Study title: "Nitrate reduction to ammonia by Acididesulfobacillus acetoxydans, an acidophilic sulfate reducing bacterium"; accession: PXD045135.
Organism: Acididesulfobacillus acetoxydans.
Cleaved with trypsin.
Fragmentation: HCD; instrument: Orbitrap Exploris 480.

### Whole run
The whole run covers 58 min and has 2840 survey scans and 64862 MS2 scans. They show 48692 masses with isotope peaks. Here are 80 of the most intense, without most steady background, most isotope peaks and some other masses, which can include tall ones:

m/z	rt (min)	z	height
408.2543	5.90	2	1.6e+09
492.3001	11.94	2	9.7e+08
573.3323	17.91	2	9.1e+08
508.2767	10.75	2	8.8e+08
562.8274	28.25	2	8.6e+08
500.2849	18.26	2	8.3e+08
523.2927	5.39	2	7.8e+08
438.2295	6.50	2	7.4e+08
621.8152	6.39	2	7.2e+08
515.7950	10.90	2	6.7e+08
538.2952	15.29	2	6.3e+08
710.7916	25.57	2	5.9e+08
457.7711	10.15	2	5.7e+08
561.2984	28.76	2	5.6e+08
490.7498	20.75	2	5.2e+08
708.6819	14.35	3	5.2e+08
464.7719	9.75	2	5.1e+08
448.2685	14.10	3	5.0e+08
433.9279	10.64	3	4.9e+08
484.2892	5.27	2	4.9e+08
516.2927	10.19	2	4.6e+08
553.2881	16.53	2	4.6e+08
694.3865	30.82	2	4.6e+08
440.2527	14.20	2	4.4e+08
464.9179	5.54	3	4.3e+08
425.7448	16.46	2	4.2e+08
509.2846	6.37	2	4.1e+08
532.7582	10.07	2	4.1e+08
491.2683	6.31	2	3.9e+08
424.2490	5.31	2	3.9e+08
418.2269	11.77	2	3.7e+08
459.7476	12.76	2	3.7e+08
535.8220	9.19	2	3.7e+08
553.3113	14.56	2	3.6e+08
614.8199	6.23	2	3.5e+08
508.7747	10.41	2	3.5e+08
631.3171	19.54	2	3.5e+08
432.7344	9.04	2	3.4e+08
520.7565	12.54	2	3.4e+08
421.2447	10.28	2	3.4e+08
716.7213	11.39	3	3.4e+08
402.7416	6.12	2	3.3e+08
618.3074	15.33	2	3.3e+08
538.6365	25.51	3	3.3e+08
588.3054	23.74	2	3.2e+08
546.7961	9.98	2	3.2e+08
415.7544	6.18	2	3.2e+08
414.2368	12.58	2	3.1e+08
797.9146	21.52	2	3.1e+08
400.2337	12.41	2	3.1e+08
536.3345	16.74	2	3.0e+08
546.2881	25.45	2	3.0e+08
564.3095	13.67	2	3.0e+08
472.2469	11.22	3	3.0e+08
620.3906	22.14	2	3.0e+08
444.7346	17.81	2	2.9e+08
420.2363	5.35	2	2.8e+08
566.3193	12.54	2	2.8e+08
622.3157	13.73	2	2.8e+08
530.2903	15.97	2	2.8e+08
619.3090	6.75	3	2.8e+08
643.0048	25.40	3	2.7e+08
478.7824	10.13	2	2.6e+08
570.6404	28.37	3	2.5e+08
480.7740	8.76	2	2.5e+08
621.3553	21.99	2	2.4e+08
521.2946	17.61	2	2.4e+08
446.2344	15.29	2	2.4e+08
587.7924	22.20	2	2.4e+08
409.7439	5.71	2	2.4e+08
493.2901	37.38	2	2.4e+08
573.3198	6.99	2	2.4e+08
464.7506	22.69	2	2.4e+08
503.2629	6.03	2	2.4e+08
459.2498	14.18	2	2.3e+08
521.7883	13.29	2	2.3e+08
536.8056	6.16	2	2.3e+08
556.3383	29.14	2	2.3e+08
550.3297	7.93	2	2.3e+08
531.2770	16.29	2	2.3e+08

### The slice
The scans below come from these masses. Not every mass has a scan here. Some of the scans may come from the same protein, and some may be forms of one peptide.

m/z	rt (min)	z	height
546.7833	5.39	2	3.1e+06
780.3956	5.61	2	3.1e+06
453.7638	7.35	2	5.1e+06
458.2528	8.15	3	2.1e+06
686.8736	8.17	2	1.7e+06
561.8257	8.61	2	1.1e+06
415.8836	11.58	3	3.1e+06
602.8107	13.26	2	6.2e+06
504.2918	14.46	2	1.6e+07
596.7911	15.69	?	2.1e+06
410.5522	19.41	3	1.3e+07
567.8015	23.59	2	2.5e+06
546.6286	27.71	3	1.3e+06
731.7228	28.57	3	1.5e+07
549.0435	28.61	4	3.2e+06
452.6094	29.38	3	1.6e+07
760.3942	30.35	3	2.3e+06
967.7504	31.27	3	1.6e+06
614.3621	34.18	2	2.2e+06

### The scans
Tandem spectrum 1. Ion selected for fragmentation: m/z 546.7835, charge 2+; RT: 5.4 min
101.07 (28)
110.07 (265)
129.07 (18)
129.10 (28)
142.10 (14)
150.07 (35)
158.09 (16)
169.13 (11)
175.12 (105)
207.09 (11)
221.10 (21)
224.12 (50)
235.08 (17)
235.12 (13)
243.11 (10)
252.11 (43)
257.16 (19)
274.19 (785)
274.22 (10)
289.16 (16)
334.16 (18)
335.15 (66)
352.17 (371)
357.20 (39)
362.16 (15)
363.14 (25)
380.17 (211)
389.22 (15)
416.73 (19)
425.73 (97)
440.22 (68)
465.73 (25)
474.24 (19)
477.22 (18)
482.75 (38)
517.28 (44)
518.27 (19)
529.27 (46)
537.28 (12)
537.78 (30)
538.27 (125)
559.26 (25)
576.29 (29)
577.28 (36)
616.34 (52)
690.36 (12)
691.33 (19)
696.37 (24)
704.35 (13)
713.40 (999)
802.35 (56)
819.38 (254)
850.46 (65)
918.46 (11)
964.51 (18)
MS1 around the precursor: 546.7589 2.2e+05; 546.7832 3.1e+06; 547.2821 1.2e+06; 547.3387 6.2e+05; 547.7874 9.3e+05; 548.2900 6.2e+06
Call: GANHPVQDVR
P(correct): 99%
Protein: Carbamoyl phosphate synthase small chain (carA, A0A8S0Y056)
Ion assignments: 101.07 a(2)+, 110.07 Imm-H, 129.07 b(2)+, 158.09 y(1)-NH3+, 175.12 y(1)+, 224.12 int. NH-CO, 235.12 int. HP, 243.11 b(3)+, 252.11 int. NH, 257.16 y(2)-NH3+, 274.19 y(2)+, 352.17 a(4)+, 357.20 y(6)++, 362.16 b(4)-H2O+, 363.14 b(4)-NH3+, 380.17 b(4)+, 389.22 y(3)+, 416.73 y(7)-H2O++, 425.73 y(7)++, 440.22 int. PVQD, 474.24 y(8)-NH3++, 477.22 b(5)+, 482.75 y(8)++, 517.28 y(4)+, 518.27 y(9)++, 537.78 p-H2O++, 538.27 p-NH3++, 559.26 b(6)-NH3+, 576.29 b(6)+, 616.34 y(5)+, 696.37 y(6)-NH3+, 704.35 b(7)+, 713.40 y(6)+, 802.35 b(8)-NH3+, 819.38 b(8)+, 850.46 y(7)+, 964.51 y(8)+

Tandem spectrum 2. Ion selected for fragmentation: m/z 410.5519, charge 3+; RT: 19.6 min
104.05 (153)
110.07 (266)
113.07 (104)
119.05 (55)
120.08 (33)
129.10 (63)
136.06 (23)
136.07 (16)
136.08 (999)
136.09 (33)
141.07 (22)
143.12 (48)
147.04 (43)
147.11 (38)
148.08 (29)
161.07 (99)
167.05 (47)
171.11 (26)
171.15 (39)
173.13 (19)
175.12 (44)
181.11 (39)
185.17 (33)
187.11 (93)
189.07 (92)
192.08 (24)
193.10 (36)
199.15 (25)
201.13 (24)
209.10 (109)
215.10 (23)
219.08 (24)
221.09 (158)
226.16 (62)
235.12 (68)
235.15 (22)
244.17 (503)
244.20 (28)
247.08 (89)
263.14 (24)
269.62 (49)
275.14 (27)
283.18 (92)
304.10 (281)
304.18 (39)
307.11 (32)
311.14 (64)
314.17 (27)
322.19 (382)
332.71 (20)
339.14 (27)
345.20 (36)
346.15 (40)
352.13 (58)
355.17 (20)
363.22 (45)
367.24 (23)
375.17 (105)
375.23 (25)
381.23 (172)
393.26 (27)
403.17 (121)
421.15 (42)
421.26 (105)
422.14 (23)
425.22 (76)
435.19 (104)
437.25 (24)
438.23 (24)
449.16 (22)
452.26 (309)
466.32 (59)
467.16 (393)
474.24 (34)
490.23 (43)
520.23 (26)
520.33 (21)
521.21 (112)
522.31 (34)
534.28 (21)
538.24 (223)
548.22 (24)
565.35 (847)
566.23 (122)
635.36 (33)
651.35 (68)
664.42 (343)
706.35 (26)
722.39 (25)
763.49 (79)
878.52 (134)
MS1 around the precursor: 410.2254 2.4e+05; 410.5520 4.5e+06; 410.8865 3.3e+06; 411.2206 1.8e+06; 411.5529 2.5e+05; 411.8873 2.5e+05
Call: YGMDVVLAHPK
P(correct): 99%
Protein: Aspartate carbamoyltransferase (DEACI_0289, A0A8S0Y0B3)
Ion assignments: 104.05 Imm-M, 110.07 Imm-H, 129.10 y(1)-H2O+, 136.08 Imm-Y, 147.11 y(1)+, 161.07 int. GM-CO, 171.15 int. VV-CO, 181.11 int. AH-CO, 187.11 int. DV-CO, 189.07 int. GM, 193.10 a(2)+, 199.15 int. VV, 209.10 int. AH, 215.10 int. DV, 219.08 int. MD-CO, 221.09 b(2)+, 226.16 y(2)-H2O+, 235.12 int. HP, 244.17 y(2)+, 247.08 int. MD, 283.18 y(5)++, 304.10 int. GMD, 314.17 int. DVV, 322.19 int. LAH, 332.71 y(6)++, 346.15 int. MDV, 352.13 b(3)+, 363.22 y(3)-H2O+, 381.23 y(3)+, 403.17 int. GMDV, 421.26 int. VLAH, 449.16 b(4)-H2O+, 452.26 y(4)+, 467.16 b(4)+, 538.24 a(5)+, 548.22 b(5)-H2O+, 565.35 y(5)+, 566.23 b(5)+, 664.42 y(6)+, 763.49 y(7)+, 878.52 y(8)+

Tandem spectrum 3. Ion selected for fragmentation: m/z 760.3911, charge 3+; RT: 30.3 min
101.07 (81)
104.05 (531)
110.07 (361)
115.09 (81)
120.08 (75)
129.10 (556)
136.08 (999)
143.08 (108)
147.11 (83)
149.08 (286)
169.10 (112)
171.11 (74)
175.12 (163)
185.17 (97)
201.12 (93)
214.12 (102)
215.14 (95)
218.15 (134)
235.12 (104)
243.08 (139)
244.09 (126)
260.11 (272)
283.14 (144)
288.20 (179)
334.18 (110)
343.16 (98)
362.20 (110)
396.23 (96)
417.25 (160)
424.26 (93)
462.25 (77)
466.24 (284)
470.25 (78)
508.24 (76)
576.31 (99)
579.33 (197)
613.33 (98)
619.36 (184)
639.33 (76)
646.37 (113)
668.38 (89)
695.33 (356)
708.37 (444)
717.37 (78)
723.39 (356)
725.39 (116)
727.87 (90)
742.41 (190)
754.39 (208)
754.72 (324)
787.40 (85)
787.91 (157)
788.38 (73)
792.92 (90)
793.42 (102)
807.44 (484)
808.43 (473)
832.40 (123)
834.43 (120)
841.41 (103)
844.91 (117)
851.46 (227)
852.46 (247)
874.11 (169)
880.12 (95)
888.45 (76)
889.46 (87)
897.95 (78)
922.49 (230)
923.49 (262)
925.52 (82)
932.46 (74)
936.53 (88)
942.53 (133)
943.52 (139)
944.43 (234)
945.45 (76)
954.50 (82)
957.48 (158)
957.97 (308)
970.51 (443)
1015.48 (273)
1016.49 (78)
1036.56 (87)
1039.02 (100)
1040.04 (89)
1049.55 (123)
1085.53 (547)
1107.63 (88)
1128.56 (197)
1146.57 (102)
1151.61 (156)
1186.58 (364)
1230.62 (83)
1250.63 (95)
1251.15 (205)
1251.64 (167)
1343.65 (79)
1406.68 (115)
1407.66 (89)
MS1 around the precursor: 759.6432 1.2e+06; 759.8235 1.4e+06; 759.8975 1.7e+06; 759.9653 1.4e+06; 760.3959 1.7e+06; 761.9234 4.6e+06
Call: ERVIDESDALTNKLYDEIR
P(correct): 99%
Protein: Universal stress protein UspA-like protein (DEACI_0472, A0A8S0VVN4)
Ion assignments: 136.08 Imm-Y, 175.12 y(1)+, 288.20 y(2)+, 417.25 y(3)+, 508.24 b(9)++, 576.31 y(9)++, 613.33 b(5)+, 695.33 y(5)+, 717.37 y(12)-NH3++, 727.87 b(13)-NH3++, 754.39 p-H2O+++, 754.72 p-NH3+++, 792.92 b(14)++, 793.42 b(14)++ 13C, 808.43 y(6)+, 936.53 y(7)+, 944.43 b(8)+, 1015.48 b(9)+, 1128.56 b(10)+, 1151.61 y(9)+, 1343.65 b(12)+
Probably mixed in: LGYTDYVELGYAR (2+, m/z 760.38): 171.11 b(2)+, 334.18 b(3)+, 466.24 y(4)+, 579.33 y(5)+, 708.37 y(6)+, 807.44 y(7)+, 970.51 y(8)+, 1085.53 y(9)+, 1186.58 y(10)+

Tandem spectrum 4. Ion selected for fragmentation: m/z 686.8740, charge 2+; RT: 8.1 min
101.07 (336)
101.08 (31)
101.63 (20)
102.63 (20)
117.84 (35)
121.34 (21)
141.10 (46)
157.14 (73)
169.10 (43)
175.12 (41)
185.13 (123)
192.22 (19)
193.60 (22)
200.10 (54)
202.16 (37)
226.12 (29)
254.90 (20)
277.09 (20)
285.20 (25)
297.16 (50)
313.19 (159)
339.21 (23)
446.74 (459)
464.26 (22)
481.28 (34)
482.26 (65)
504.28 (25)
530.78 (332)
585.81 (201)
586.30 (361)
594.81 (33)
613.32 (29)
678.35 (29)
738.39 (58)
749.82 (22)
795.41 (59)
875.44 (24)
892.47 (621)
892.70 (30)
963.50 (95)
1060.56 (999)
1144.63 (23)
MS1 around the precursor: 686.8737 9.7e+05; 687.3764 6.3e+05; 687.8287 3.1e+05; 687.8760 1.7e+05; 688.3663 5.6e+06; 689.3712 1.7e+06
Call: LAQPAPGPHEVTR
P(correct): 99%
Protein: Small acid-soluble spore protein, alpha/beta-type, conserved site (DEACI_0550, A0A8S0W237)
Ion assignments: 101.07 Imm-Q, 141.10 int. PA-CO, 157.14 a(2)+, 169.10 int. PA, 175.12 y(1)+, 185.13 b(2)+, 200.10 int. AQ, 226.12 int. QP, 297.16 int. AQP, 313.19 b(3)+, 446.74 y(8)++, 481.28 b(5)+, 482.26 y(9)++, 504.28 y(4)+, 530.78 y(10)++, 585.81 y(11)-H2O++, 586.30 y(11)-NH3++, 594.81 y(11)++, 678.35 p-NH3++, 738.39 y(6)+, 795.41 y(7)+, 875.44 y(8)-NH3+, 892.47 y(8)+, 963.50 y(9)+, 1060.56 y(10)+

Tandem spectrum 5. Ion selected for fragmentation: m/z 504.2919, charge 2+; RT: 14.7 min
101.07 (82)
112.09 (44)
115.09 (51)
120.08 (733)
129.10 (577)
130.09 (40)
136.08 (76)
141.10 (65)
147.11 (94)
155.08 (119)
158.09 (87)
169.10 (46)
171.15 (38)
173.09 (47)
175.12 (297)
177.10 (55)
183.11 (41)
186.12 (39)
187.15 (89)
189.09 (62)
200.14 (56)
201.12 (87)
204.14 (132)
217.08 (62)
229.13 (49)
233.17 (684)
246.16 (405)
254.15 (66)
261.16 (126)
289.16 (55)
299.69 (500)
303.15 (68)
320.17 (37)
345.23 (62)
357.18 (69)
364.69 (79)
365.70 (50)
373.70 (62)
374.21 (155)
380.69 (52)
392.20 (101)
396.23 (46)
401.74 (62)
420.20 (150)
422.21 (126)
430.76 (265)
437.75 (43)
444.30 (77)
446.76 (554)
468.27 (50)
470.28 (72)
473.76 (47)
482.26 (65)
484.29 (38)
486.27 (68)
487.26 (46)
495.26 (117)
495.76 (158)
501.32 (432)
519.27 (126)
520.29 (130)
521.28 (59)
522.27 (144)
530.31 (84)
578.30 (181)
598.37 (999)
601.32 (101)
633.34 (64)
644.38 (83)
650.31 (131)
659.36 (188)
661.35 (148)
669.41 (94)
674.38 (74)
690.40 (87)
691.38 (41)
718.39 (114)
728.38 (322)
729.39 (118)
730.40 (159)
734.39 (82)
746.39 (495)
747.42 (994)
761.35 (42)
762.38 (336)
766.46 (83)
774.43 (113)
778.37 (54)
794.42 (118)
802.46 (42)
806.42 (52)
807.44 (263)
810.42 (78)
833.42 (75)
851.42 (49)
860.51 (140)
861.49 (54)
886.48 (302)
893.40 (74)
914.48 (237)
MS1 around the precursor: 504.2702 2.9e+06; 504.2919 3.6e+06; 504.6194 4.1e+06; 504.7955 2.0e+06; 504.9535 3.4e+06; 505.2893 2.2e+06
Call: FLGGIKNMK
P(correct): 99%
Protein: Small ribosomal subunit protein uS2 (rpsB, A0A8S0Y3Y4)
Ion assignments: 120.08 Imm-F, 129.10 y(1)-H2O+, 130.09 y(1)-NH3+, 147.11 y(1)+, 233.17 a(2)+, 261.16 b(2)+, 299.69 b(6)-H2O++, 365.70 y(7)-NH3++, 374.21 y(7)++, 392.20 y(3)+, 430.76 y(8)++, 470.28 b(5)-H2O+, 520.29 y(4)+, 598.37 b(6)-H2O+, 690.40 y(6)+, 730.40 y(7)-NH3+, 747.42 y(7)+, 860.51 y(8)+
Probably mixed in: YRPIESPAPGVVAR (3+, m/z 504.62): 175.12 y(1)+, 246.16 y(2)+, 320.17 b(2)+, 345.23 y(3)+, 501.32 y(5)+, 530.31 b(4)+, 659.36 b(5)+, 669.41 y(7)+, 746.39 b(6)+, 766.46 y(8)+, 914.48 b(8)+

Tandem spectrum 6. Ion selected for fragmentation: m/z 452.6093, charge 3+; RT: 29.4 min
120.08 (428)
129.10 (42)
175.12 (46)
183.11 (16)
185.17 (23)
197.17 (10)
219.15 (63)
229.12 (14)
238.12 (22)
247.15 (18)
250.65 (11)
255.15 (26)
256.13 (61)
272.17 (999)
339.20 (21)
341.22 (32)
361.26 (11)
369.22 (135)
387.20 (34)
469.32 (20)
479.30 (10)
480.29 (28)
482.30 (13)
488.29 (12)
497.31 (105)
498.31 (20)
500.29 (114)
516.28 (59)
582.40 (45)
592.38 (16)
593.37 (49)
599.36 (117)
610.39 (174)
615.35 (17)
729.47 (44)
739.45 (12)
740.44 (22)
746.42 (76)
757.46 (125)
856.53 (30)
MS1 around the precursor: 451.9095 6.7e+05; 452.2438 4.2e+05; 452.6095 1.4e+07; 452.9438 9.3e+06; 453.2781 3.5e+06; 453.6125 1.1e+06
Call: KLPSALFVIDPR
P(correct): 99%
Protein: Small ribosomal subunit protein uS2 (rpsB, A0A8S0Y3Y4)
Ion assignments: 120.08 Imm-F, 175.12 y(1)+, 219.15 int. FV-CO, 229.12 int. ID, 238.12 int. PSA-H2O, 247.15 int. FV, 250.65 y(4)++, 255.15 y(2)-NH3+, 256.13 int. PSA, 272.17 y(2)+, 369.22 int. LPSA, 387.20 y(3)+, 469.32 a(5)+, 479.30 b(5)-H2O+, 480.29 b(5)-NH3+, 497.31 b(5)+, 500.29 y(4)+, 516.28 int. PSALF, 582.40 a(6)+, 592.38 b(6)-H2O+, 593.37 b(6)-NH3+, 599.36 y(5)+, 610.39 b(6)+, 615.35 int. PSALFV, 729.47 a(7)+, 739.45 b(7)-H2O+, 740.44 b(7)-NH3+, 746.42 y(6)+, 757.46 b(7)+, 856.53 b(8)+

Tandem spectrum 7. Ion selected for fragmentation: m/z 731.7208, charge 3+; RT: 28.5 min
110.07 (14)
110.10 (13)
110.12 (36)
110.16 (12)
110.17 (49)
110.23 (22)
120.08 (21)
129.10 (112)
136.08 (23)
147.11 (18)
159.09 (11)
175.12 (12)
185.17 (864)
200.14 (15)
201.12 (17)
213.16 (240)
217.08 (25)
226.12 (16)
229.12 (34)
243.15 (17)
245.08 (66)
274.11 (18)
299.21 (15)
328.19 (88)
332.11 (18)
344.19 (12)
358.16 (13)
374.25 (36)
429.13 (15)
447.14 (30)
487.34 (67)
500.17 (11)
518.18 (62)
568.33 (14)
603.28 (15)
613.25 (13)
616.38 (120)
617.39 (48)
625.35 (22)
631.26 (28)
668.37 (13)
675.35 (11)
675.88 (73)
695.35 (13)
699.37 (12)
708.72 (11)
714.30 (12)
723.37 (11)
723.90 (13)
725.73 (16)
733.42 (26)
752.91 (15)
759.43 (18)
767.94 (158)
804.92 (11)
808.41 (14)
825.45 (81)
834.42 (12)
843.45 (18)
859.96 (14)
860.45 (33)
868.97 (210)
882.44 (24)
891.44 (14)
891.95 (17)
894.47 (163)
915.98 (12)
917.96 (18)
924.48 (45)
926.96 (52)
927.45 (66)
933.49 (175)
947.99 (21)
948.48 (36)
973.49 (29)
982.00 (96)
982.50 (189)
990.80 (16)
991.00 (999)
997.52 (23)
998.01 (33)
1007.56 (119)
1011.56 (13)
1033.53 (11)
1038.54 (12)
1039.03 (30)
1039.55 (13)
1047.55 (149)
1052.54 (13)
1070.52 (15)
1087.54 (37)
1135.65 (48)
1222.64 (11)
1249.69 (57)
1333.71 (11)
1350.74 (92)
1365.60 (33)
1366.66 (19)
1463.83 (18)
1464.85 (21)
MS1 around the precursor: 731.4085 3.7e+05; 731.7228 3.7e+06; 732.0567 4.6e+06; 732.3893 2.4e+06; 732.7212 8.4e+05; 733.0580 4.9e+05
Call: VIDESDALTNKLYDEIRAK
P(correct): 99%
Protein: Universal stress protein UspA-like protein (DEACI_0472, A0A8S0VVN4)
Ion assignments: 129.10 y(1)-H2O+, 136.08 Imm-Y, 147.11 y(1)+, 185.17 a(2)+, 200.14 y(2)-H2O+, 201.12 y(2)-NH3+, 213.16 b(2)+, 217.08 int. ES, 229.12 int. ID, 243.15 int. NK, 245.08 int. DE, 274.11 int. SDA, 328.19 b(3)+, 332.11 int. DES, 358.16 int. IDE, 374.25 y(3)+, 447.14 int. DESD, 487.34 y(4)+, 568.33 y(9)++, 616.38 y(5)+, 625.35 y(10)++, 675.88 y(11)++, 723.37 b(13)-NH3++, 723.90 y(12)-NH3++, 759.43 y(13)-NH3++, 767.94 y(13)++, 825.45 y(14)++, 859.96 y(15)-H2O++, 860.45 y(15)-NH3++, 868.97 y(15)++, 894.47 y(7)+, 924.48 y(16)-H2O++, 933.49 y(16)++, 982.00 y(17)-H2O++, 982.50 y(17)-NH3++, 991.00 y(17)++, 1007.56 y(8)+, 1038.54 y(18)-H2O++, 1039.03 y(18)-NH3++, 1047.55 y(18)++, 1135.65 y(9)+, 1249.69 y(10)+, 1333.71 y(11)-NH3+, 1350.74 y(11)+, 1463.83 y(12)+

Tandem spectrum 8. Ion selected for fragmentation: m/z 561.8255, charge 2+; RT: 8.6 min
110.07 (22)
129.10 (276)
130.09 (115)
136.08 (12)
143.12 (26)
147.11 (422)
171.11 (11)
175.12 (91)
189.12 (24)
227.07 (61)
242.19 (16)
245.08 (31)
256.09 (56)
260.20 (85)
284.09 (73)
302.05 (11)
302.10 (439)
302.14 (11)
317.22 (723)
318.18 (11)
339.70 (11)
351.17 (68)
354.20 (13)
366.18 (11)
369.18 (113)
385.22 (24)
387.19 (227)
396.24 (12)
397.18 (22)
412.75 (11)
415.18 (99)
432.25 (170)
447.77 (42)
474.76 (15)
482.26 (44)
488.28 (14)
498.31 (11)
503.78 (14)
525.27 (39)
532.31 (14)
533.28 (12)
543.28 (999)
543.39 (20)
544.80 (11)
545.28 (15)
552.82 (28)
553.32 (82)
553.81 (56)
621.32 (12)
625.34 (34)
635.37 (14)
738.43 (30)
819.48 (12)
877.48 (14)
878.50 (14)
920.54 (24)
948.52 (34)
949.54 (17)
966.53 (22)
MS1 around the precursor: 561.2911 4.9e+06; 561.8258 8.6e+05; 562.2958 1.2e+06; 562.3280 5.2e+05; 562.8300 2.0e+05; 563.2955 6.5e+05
Call: VERLHALER
P(correct): 90%
Protein: Small ribosomal subunit protein uS2 (rpsB, A0A8S0Y3Y4)
Ion assignments: 110.07 Imm-H, 175.12 y(1)+, 318.18 b(5)++, 385.22 b(3)+, 447.77 y(7)++, 474.76 b(8)++, 488.28 y(4)+, 498.31 b(4)+, 503.78 y(8)-NH3++, 552.82 p-H2O++, 553.32 p-NH3++, 625.34 y(5)+, 635.37 b(5)+, 738.43 y(6)+, 819.48 b(7)+, 948.52 b(8)+

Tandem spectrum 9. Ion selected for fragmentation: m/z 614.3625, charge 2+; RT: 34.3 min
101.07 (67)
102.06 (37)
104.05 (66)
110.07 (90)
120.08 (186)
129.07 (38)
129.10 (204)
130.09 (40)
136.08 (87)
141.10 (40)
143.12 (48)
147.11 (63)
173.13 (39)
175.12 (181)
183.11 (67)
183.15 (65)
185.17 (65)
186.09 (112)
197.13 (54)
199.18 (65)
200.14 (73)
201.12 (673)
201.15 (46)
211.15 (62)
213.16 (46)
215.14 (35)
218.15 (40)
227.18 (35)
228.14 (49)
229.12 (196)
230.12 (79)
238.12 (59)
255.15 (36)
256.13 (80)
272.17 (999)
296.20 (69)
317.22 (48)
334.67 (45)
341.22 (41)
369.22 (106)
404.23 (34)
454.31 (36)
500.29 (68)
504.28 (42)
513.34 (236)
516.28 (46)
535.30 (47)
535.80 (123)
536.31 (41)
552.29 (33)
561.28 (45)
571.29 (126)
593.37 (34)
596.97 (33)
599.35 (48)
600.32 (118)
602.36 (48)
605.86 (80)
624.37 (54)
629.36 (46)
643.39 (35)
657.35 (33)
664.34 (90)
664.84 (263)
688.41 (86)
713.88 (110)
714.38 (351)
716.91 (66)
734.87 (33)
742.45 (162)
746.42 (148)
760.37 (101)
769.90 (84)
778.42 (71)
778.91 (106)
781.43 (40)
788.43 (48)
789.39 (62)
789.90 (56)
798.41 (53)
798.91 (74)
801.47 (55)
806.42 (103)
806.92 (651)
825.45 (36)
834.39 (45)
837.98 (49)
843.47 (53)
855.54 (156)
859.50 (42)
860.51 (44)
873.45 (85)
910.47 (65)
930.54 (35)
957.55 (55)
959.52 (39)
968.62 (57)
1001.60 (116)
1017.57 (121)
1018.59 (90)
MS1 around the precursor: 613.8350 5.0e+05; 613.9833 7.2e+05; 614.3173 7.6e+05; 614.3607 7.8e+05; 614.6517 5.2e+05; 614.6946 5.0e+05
Relative to scan 6, this peptide measures about 128.10 Da lighter. Recurring here: scan 6's y(1)+, y(2)+, y(4)+, y(5)+ and y(6)+. Moved by the same mass: scan 6's b(5)+ to 369.22 (b(4)+ here), b(7)+ to 629.36 (b(6)+ here).
Call: LPSALFVIDPR
P(correct): 99%
Protein: Small ribosomal subunit protein uS2 (rpsB, A0A8S0Y3Y4)
Ion assignments: 120.08 Imm-F, 175.12 y(1)+, 183.15 a(2)+, 211.15 b(2)+, 238.12 int. PSA-H2O, 255.15 y(2)-NH3+, 256.13 int. PSA, 272.17 y(2)+, 341.22 a(4)+, 369.22 b(4)+, 500.29 y(4)+, 516.28 int. PSALF, 599.35 y(5)+, 629.36 b(6)+, 746.42 y(6)+, 859.50 y(7)+, 860.51 y(7)+ 13C, 930.54 y(8)+, 1017.57 y(9)+
Probably mixed in: FGNIEQALIITQPVVAK (3+, m/z 614.36): 147.11 y(1)+, 218.15 y(2)+, 317.22 y(3)+, 513.34 y(5)+, 742.45 y(7)+, 873.45 b(8)+, 968.62 y(9)+

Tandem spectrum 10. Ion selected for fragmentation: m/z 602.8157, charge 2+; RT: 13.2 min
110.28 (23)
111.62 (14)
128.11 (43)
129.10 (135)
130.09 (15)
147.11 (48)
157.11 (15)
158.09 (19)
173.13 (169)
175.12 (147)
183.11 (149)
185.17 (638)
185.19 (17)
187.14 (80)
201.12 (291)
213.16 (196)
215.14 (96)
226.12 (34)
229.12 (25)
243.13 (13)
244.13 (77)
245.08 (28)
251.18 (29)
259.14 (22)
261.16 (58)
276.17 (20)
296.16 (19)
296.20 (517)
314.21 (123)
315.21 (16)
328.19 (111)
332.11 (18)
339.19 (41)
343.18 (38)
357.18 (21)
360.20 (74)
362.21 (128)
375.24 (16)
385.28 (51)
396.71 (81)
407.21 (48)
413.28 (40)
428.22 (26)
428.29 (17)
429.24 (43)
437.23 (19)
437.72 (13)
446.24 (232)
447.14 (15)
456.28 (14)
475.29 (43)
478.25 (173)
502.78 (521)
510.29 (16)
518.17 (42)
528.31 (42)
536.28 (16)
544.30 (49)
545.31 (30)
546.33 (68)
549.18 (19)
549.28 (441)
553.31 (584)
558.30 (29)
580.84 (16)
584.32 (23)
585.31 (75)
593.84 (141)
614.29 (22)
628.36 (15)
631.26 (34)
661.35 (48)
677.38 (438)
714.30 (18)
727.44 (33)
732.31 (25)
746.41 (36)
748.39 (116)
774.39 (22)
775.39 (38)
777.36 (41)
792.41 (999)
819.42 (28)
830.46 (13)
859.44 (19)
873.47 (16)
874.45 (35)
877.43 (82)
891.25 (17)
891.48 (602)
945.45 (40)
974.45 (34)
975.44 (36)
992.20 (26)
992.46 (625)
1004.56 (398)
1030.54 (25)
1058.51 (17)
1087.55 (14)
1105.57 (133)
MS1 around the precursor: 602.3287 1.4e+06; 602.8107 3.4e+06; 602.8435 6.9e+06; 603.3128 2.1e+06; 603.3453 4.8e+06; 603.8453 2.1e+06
Compared with scan 7, this peptide measures about 988.52 Da lighter. The peaks in common include that scan's b(2)+, b(3)+ and y(1)+. Moved by the same mass: scan 7's y(11)+ to 362.21 (y(3)+ here), y(12)+ to 475.29 (y(4)+ here).
Call: VIDESDALTNK
P(correct): 90%
Protein: Universal stress protein UspA-like protein (DEACI_0472, A0A8S0VVN4)
Ion assignments: 129.10 y(1)-H2O+, 130.09 y(1)-NH3+, 147.11 y(1)+, 185.17 a(2)+, 213.16 b(2)+, 244.13 y(2)-NH3+, 261.16 y(2)+, 328.19 b(3)+, 332.11 int. DES, 362.21 y(3)+, 447.14 int. DESD, 475.29 y(4)+, 546.33 y(5)+, 661.35 y(6)+, 748.39 y(7)+, 877.43 y(8)+, 974.45 y(9)-H2O+, 975.44 y(9)-NH3+, 992.46 y(9)+, 1058.51 b(10)+
Probably mixed in: VTLVDKAAMTR (2+, m/z 602.84): 175.12 y(1)+, 201.12 b(2)+, 276.17 y(2)+, 314.21 b(3)+, 407.21 y(3)+, 413.28 b(4)+, 478.25 y(4)+, 528.31 b(5)+, 549.28 y(5)+, 677.38 y(6)+, 727.44 b(7)+, 792.41 y(7)+, 891.48 y(8)+, 1004.56 y(9)+

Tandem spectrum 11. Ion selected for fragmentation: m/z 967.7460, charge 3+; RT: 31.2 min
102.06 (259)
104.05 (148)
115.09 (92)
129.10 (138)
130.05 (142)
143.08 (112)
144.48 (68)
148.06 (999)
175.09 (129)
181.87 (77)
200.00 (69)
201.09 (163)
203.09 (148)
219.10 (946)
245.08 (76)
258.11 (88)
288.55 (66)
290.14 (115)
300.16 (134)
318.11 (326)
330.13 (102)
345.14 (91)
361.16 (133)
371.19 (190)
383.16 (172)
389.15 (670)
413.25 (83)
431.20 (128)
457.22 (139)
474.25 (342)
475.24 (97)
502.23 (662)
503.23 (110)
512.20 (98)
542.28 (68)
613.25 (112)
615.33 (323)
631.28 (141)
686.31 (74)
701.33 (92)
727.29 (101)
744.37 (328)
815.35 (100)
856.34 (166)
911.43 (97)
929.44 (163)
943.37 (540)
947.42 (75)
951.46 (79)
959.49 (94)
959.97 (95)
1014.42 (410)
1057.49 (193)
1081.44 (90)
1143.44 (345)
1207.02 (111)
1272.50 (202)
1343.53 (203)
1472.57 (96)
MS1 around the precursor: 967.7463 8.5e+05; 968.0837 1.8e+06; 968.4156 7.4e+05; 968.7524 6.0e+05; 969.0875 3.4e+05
Call: MADAILEGQQGSLDEAEEASENTEAAAE, carrying a sodium ion in place of a proton (+21.982 Da) at an undetermined site
P(correct): 90%
Protein: Small ribosomal subunit protein uS2 (rpsB, A0A8S0Y3Y4)
Ion assignments: 102.06 Imm-E, 104.05 Imm-M, 115.09 int. AA-CO, 130.05 y(1)-H2O+, 143.08 int. AA, 148.06 y(1)+, 175.09 a(2)+, 201.09 y(2)-H2O+, 203.09 b(2)+, 219.10 y(2)+, 245.08 int. DE, 258.11 int. ADA, 290.14 y(3)+, 300.16 int. DAI, 318.11 b(3)+, 345.14 int. ENT, 371.19 int. ADAI, 389.15 b(4)+, 502.23 b(5)+, 512.20 y(5)+, 613.25 y(6)+, 615.33 b(6)+, 727.29 y(7)+, 744.37 b(7)+, 856.34 y(8)+, 911.43 b(9)-H2O+, 929.44 b(9)+, 943.37 y(9)+, 1014.42 y(10)+, 1057.49 b(10)+, 1143.44 y(11)+, 1272.50 y(12)+, 1343.53 y(13)+, 1472.57 y(14)+

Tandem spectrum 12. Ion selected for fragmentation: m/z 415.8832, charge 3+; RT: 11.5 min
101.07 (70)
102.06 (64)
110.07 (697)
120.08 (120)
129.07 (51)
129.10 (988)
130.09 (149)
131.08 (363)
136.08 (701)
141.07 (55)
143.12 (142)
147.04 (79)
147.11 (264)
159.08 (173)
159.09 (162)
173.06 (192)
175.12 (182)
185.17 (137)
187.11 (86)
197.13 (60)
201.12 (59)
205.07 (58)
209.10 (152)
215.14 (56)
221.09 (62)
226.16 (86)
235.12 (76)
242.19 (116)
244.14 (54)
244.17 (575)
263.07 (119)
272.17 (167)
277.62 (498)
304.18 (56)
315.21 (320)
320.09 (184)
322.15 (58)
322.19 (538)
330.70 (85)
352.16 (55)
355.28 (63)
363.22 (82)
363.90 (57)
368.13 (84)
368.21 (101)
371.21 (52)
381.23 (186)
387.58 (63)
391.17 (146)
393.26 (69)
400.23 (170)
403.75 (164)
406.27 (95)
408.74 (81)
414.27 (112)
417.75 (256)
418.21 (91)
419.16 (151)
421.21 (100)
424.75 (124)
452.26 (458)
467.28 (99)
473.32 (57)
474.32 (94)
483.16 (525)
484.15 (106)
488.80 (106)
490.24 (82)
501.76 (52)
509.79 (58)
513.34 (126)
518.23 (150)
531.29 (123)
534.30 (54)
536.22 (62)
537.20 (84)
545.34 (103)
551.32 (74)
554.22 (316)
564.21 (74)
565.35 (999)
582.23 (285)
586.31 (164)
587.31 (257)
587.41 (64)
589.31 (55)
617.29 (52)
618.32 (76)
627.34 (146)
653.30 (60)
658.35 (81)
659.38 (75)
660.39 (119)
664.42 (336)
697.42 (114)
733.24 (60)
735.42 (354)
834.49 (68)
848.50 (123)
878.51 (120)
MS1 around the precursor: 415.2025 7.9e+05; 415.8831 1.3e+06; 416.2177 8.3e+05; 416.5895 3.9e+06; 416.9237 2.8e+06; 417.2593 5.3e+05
Relative to scan 2, this peptide measures about 15.99 Da heavier. Recurring here: that scan's b(2)+, y(1)+, y(2)+, y(3)+, y(4)+, y(5)+, y(6)+ and y(8)+. Shifted by that mass: scan 2's b(3)+ to 368.13, b(4)+ to 483.16, b(5)+ to 582.23.
Call: YGM(+15.99)DVVLAHPK
P(correct): 99%
Protein: Aspartate carbamoyltransferase (DEACI_0289, A0A8S0Y0B3)
Ion assignments: 110.07 Imm-H, 129.10 y(1)-H2O+, 130.09 y(1)-NH3+, 136.08 Imm-Y, 147.11 y(1)+, 221.09 b(2)+, 226.16 y(2)-H2O+, 244.17 y(2)+, 320.09 int. GM(+15.99)D, 322.19 int. LAH, 363.22 y(3)-H2O+, 368.13 b(3)+, 381.23 y(3)+, 419.16 b(4)-CH4SO+, 452.26 y(4)+, 483.16 b(4)+, 518.23 b(5)-CH4SO+, 564.21 b(5)-H2O+, 565.35 y(5)+, 582.23 b(5)+, 617.29 b(6)-CH4SO+, 664.42 y(6)+, 878.51 y(8)+
Probably mixed in: SALKLPSHVPAK (3+, m/z 416.59): 159.08 b(2)+, 315.21 y(3)+, 414.27 y(4)+, 513.34 b(5)+, 697.42 b(7)+, 735.42 y(7)+, 834.49 b(8)+, 848.50 y(8)+

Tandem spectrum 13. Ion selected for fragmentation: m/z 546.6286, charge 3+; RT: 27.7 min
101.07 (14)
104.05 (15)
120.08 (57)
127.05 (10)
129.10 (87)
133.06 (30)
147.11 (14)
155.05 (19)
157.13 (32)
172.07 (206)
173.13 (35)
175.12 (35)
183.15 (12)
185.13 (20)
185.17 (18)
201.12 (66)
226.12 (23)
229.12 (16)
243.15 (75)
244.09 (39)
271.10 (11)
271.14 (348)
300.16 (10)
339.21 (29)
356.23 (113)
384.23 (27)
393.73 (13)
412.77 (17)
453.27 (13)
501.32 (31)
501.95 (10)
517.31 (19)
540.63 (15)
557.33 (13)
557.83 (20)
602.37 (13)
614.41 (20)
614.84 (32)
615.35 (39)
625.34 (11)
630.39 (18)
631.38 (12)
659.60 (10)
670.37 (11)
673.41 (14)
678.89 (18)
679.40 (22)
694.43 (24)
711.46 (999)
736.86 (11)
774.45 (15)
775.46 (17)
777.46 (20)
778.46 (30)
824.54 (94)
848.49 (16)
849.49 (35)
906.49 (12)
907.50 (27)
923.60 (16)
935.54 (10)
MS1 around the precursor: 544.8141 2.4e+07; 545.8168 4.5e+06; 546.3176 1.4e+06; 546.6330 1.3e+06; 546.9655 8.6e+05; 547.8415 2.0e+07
Call: DLAAEGGTMLFVGTKK
P(correct): 90%
Protein: Small ribosomal subunit protein uS2 (rpsB, A0A8S0Y3Y4)
Ion assignments: 104.05 Imm-M, 120.08 Imm-F, 129.10 y(1)-H2O+, 147.11 y(1)+, 201.12 a(2)+, 229.12 b(2)+, 300.16 b(3)+, 453.27 y(8)-H2O++, 540.63 p-H2O+++, 625.34 y(12)-H2O++, 679.40 y(6)+, 775.46 y(7)-NH3+

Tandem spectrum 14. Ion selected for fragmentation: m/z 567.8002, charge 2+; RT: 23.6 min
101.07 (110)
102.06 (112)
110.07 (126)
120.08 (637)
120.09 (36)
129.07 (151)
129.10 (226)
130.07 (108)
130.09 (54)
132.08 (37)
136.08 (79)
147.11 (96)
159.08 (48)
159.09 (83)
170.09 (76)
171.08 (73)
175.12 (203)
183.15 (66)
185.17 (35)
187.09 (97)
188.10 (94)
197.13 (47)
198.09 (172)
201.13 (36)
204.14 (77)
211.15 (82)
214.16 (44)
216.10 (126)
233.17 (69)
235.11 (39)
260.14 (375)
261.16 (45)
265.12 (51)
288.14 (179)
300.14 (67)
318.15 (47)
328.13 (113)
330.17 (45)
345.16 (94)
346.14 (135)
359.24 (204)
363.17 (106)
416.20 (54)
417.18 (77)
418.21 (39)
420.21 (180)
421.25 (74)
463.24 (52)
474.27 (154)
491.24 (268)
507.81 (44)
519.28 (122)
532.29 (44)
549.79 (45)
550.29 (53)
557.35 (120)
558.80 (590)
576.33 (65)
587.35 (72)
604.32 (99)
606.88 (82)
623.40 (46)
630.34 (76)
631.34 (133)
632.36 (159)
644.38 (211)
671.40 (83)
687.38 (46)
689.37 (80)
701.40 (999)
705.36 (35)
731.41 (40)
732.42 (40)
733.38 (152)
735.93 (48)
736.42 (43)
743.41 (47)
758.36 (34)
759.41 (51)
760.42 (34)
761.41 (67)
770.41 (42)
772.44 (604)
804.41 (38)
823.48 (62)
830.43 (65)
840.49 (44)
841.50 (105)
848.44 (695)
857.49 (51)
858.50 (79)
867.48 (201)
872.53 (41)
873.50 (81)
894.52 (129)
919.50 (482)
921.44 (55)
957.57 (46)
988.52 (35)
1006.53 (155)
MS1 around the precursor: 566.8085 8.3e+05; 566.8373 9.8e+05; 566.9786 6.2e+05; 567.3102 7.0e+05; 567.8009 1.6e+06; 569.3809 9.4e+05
Call: QSFAGGLDAIR
P(correct): 99%
Protein: Small acid-soluble spore protein, alpha/beta-type, conserved site (DEACI_0550, A0A8S0W237)
Ion assignments: 101.07 a(1)+, 120.08 Imm-F, 129.07 int. AG, 175.12 y(1)+, 188.10 a(2)+, 198.09 b(2)-H2O+, 216.10 b(2)+, 235.11 int. SF, 345.16 b(3)-H2O+, 346.14 b(3)-NH3+, 359.24 y(3)+, 363.17 b(3)+, 416.20 b(4)-H2O+, 417.18 b(4)-NH3+, 474.27 y(4)+, 558.80 p-H2O++, 587.35 y(5)+, 644.38 y(6)+, 701.40 y(7)+, 758.36 b(8)-H2O+, 772.44 y(8)+, 919.50 y(9)+, 988.52 y(10)-H2O+, 1006.53 y(10)+
Probably mixed in: TWSELVTDGK (2+, m/z 568.28): 147.11 y(1)+, 204.14 y(2)+, 288.14 b(2)+, 420.21 y(4)+, 519.28 y(5)+, 761.41 y(7)+, 848.44 y(8)+

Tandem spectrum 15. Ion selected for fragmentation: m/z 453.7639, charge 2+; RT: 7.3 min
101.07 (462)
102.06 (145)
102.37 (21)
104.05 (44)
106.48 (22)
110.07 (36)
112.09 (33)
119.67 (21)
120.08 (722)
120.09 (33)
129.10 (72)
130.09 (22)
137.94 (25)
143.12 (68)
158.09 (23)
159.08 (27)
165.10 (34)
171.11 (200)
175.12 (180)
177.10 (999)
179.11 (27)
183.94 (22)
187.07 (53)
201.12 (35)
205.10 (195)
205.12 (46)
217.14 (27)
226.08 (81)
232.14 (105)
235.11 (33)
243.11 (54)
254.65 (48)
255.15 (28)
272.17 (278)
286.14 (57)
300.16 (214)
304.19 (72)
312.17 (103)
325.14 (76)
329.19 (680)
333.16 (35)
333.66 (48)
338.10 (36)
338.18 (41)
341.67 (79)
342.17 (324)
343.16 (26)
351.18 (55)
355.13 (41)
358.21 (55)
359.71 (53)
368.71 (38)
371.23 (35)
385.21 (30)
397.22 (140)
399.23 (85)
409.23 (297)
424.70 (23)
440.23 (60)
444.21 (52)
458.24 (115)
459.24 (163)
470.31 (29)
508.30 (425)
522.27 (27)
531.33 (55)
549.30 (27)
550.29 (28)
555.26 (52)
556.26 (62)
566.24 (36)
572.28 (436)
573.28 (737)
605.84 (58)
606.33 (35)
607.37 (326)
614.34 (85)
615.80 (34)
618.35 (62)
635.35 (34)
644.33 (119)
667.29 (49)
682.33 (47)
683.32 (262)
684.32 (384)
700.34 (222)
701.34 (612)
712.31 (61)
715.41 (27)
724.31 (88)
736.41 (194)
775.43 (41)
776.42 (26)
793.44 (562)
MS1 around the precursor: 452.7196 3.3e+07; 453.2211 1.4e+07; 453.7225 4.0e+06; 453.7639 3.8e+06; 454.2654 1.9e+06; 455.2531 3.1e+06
Call: LGEVVHPR
P(correct): 99%
Protein: Small acid-soluble spore protein, alpha/beta-type, conserved site (DEACI_0550, A0A8S0W237)
Ion assignments: 102.06 Imm-E, 110.07 Imm-H, 112.09 Imm-R-NH3, 143.12 a(2)+, 158.09 y(1)-NH3+, 171.11 b(2)+, 175.12 y(1)+, 254.65 y(4)++, 272.17 y(2)+, 286.14 int. GEV, 300.16 b(3)+, 304.19 y(5)++, 359.71 y(6)-H2O++, 368.71 y(6)++, 371.23 a(4)+, 385.21 int. GEVV, 397.22 y(7)++, 399.23 b(4)+, 409.23 y(3)+, 508.30 y(4)+, 607.37 y(5)+, 635.35 b(6)+, 736.41 y(6)+, 775.43 y(7)-H2O+, 793.44 y(7)+
Probably mixed in: GFQNEPGR (2+, m/z 452.72): 205.10 b(2)+, 232.14 y(2)+, 329.19 y(3)+, 333.16 b(3)+, 458.24 y(4)+, 572.28 y(5)+, 700.34 y(6)+

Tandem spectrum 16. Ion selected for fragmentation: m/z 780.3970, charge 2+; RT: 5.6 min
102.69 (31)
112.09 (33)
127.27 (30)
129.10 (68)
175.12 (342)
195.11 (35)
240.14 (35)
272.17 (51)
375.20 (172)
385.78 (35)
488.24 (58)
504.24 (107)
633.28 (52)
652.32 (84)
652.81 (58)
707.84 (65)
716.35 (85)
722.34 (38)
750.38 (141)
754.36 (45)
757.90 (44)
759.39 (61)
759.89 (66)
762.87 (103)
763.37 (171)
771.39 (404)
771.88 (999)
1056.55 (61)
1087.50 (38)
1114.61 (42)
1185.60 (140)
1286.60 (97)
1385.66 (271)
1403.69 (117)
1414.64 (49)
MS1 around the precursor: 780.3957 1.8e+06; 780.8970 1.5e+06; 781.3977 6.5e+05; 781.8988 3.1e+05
Call: KQAQESVREEAER
P(correct): 99%
Protein: Small ribosomal subunit protein uS2 (rpsB, A0A8S0Y3Y4)
Ion assignments: 112.09 Imm-R-NH3, 175.12 y(1)+, 240.14 b(2)-NH3+, 375.20 y(3)+, 488.24 y(8)++, 504.24 y(4)+, 633.28 y(5)+, 652.32 y(11)++, 707.84 y(12)-NH3++, 716.35 y(12)++, 754.36 b(7)-NH3+, 771.39 b(7)+, 771.88 p-NH3++, 1056.55 b(9)+, 1087.50 y(9)-NH3+, 1185.60 b(10)+, 1286.60 y(11)-NH3+, 1385.66 b(12)+, 1414.64 y(12)-NH3+

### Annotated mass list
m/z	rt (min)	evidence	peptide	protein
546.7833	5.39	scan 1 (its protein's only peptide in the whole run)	GANHPVQDVR	carA (rests on one peptide)
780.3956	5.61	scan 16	KQAQESVREEAER	rpsB
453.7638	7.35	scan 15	LGEVVHPR	Small acid-soluble spore protein, alpha/beta-type, conserved site (A0A8S0W237)
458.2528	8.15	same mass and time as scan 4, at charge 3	LAQPAPGPHEVTR	Small acid-soluble spore protein, alpha/beta-type, conserved site (A0A8S0W237)
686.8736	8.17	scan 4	LAQPAPGPHEVTR	Small acid-soluble spore protein, alpha/beta-type, conserved site (A0A8S0W237)
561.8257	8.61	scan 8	VERLHALER	rpsB
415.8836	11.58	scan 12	YGM(+15.99)DVVLAHPK	Aspartate carbamoyltransferase (A0A8S0Y0B3)
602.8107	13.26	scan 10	VIDESDALTNK	Universal stress protein UspA-like protein (A0A8S0VVN4)
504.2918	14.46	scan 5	FLGGIKNMK	rpsB
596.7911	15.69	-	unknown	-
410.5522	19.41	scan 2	YGMDVVLAHPK	Aspartate carbamoyltransferase (A0A8S0Y0B3)
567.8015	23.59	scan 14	QSFAGGLDAIR	Small acid-soluble spore protein, alpha/beta-type, conserved site (A0A8S0W237)
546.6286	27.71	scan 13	DLAAEGGTMLFVGTKK	rpsB
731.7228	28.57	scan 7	VIDESDALTNKLYDEIRAK	Universal stress protein UspA-like protein (A0A8S0VVN4)
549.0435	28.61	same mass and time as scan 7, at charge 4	VIDESDALTNKLYDEIRAK	Universal stress protein UspA-like protein (A0A8S0VVN4)
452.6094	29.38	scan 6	KLPSALFVIDPR	rpsB
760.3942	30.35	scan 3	ERVIDESDALTNKLYDEIR	Universal stress protein UspA-like protein (A0A8S0VVN4)
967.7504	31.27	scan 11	MADAILEGQQGSLDEAEEASENTEAAAE with a sodium ion in place of a proton (+21.982 Da); the site is not settled	rpsB
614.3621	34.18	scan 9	LPSALFVIDPR	rpsB

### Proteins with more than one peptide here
- Scans 3, 7 and 10: 3 peptides of Universal stress protein UspA-like protein (DEACI_0472, A0A8S0VVN4). These scans cover residues 71-91 of its 177 residues.
- Scans 4, 14 and 15: 3 peptides of Small acid-soluble spore protein, alpha/beta-type, conserved site (DEACI_0550, A0A8S0W237). These scans cover residues 142-149, 338-350 and 542-552 of its 663 residues.
- Scans 5, 6, 8, 9, 11, 13 and 16: 7 peptides of Small ribosomal subunit protein uS2 (rpsB, A0A8S0Y3Y4). These scans cover residues 59-86, 111-119, 147-167 and 217-244 of its 244 residues.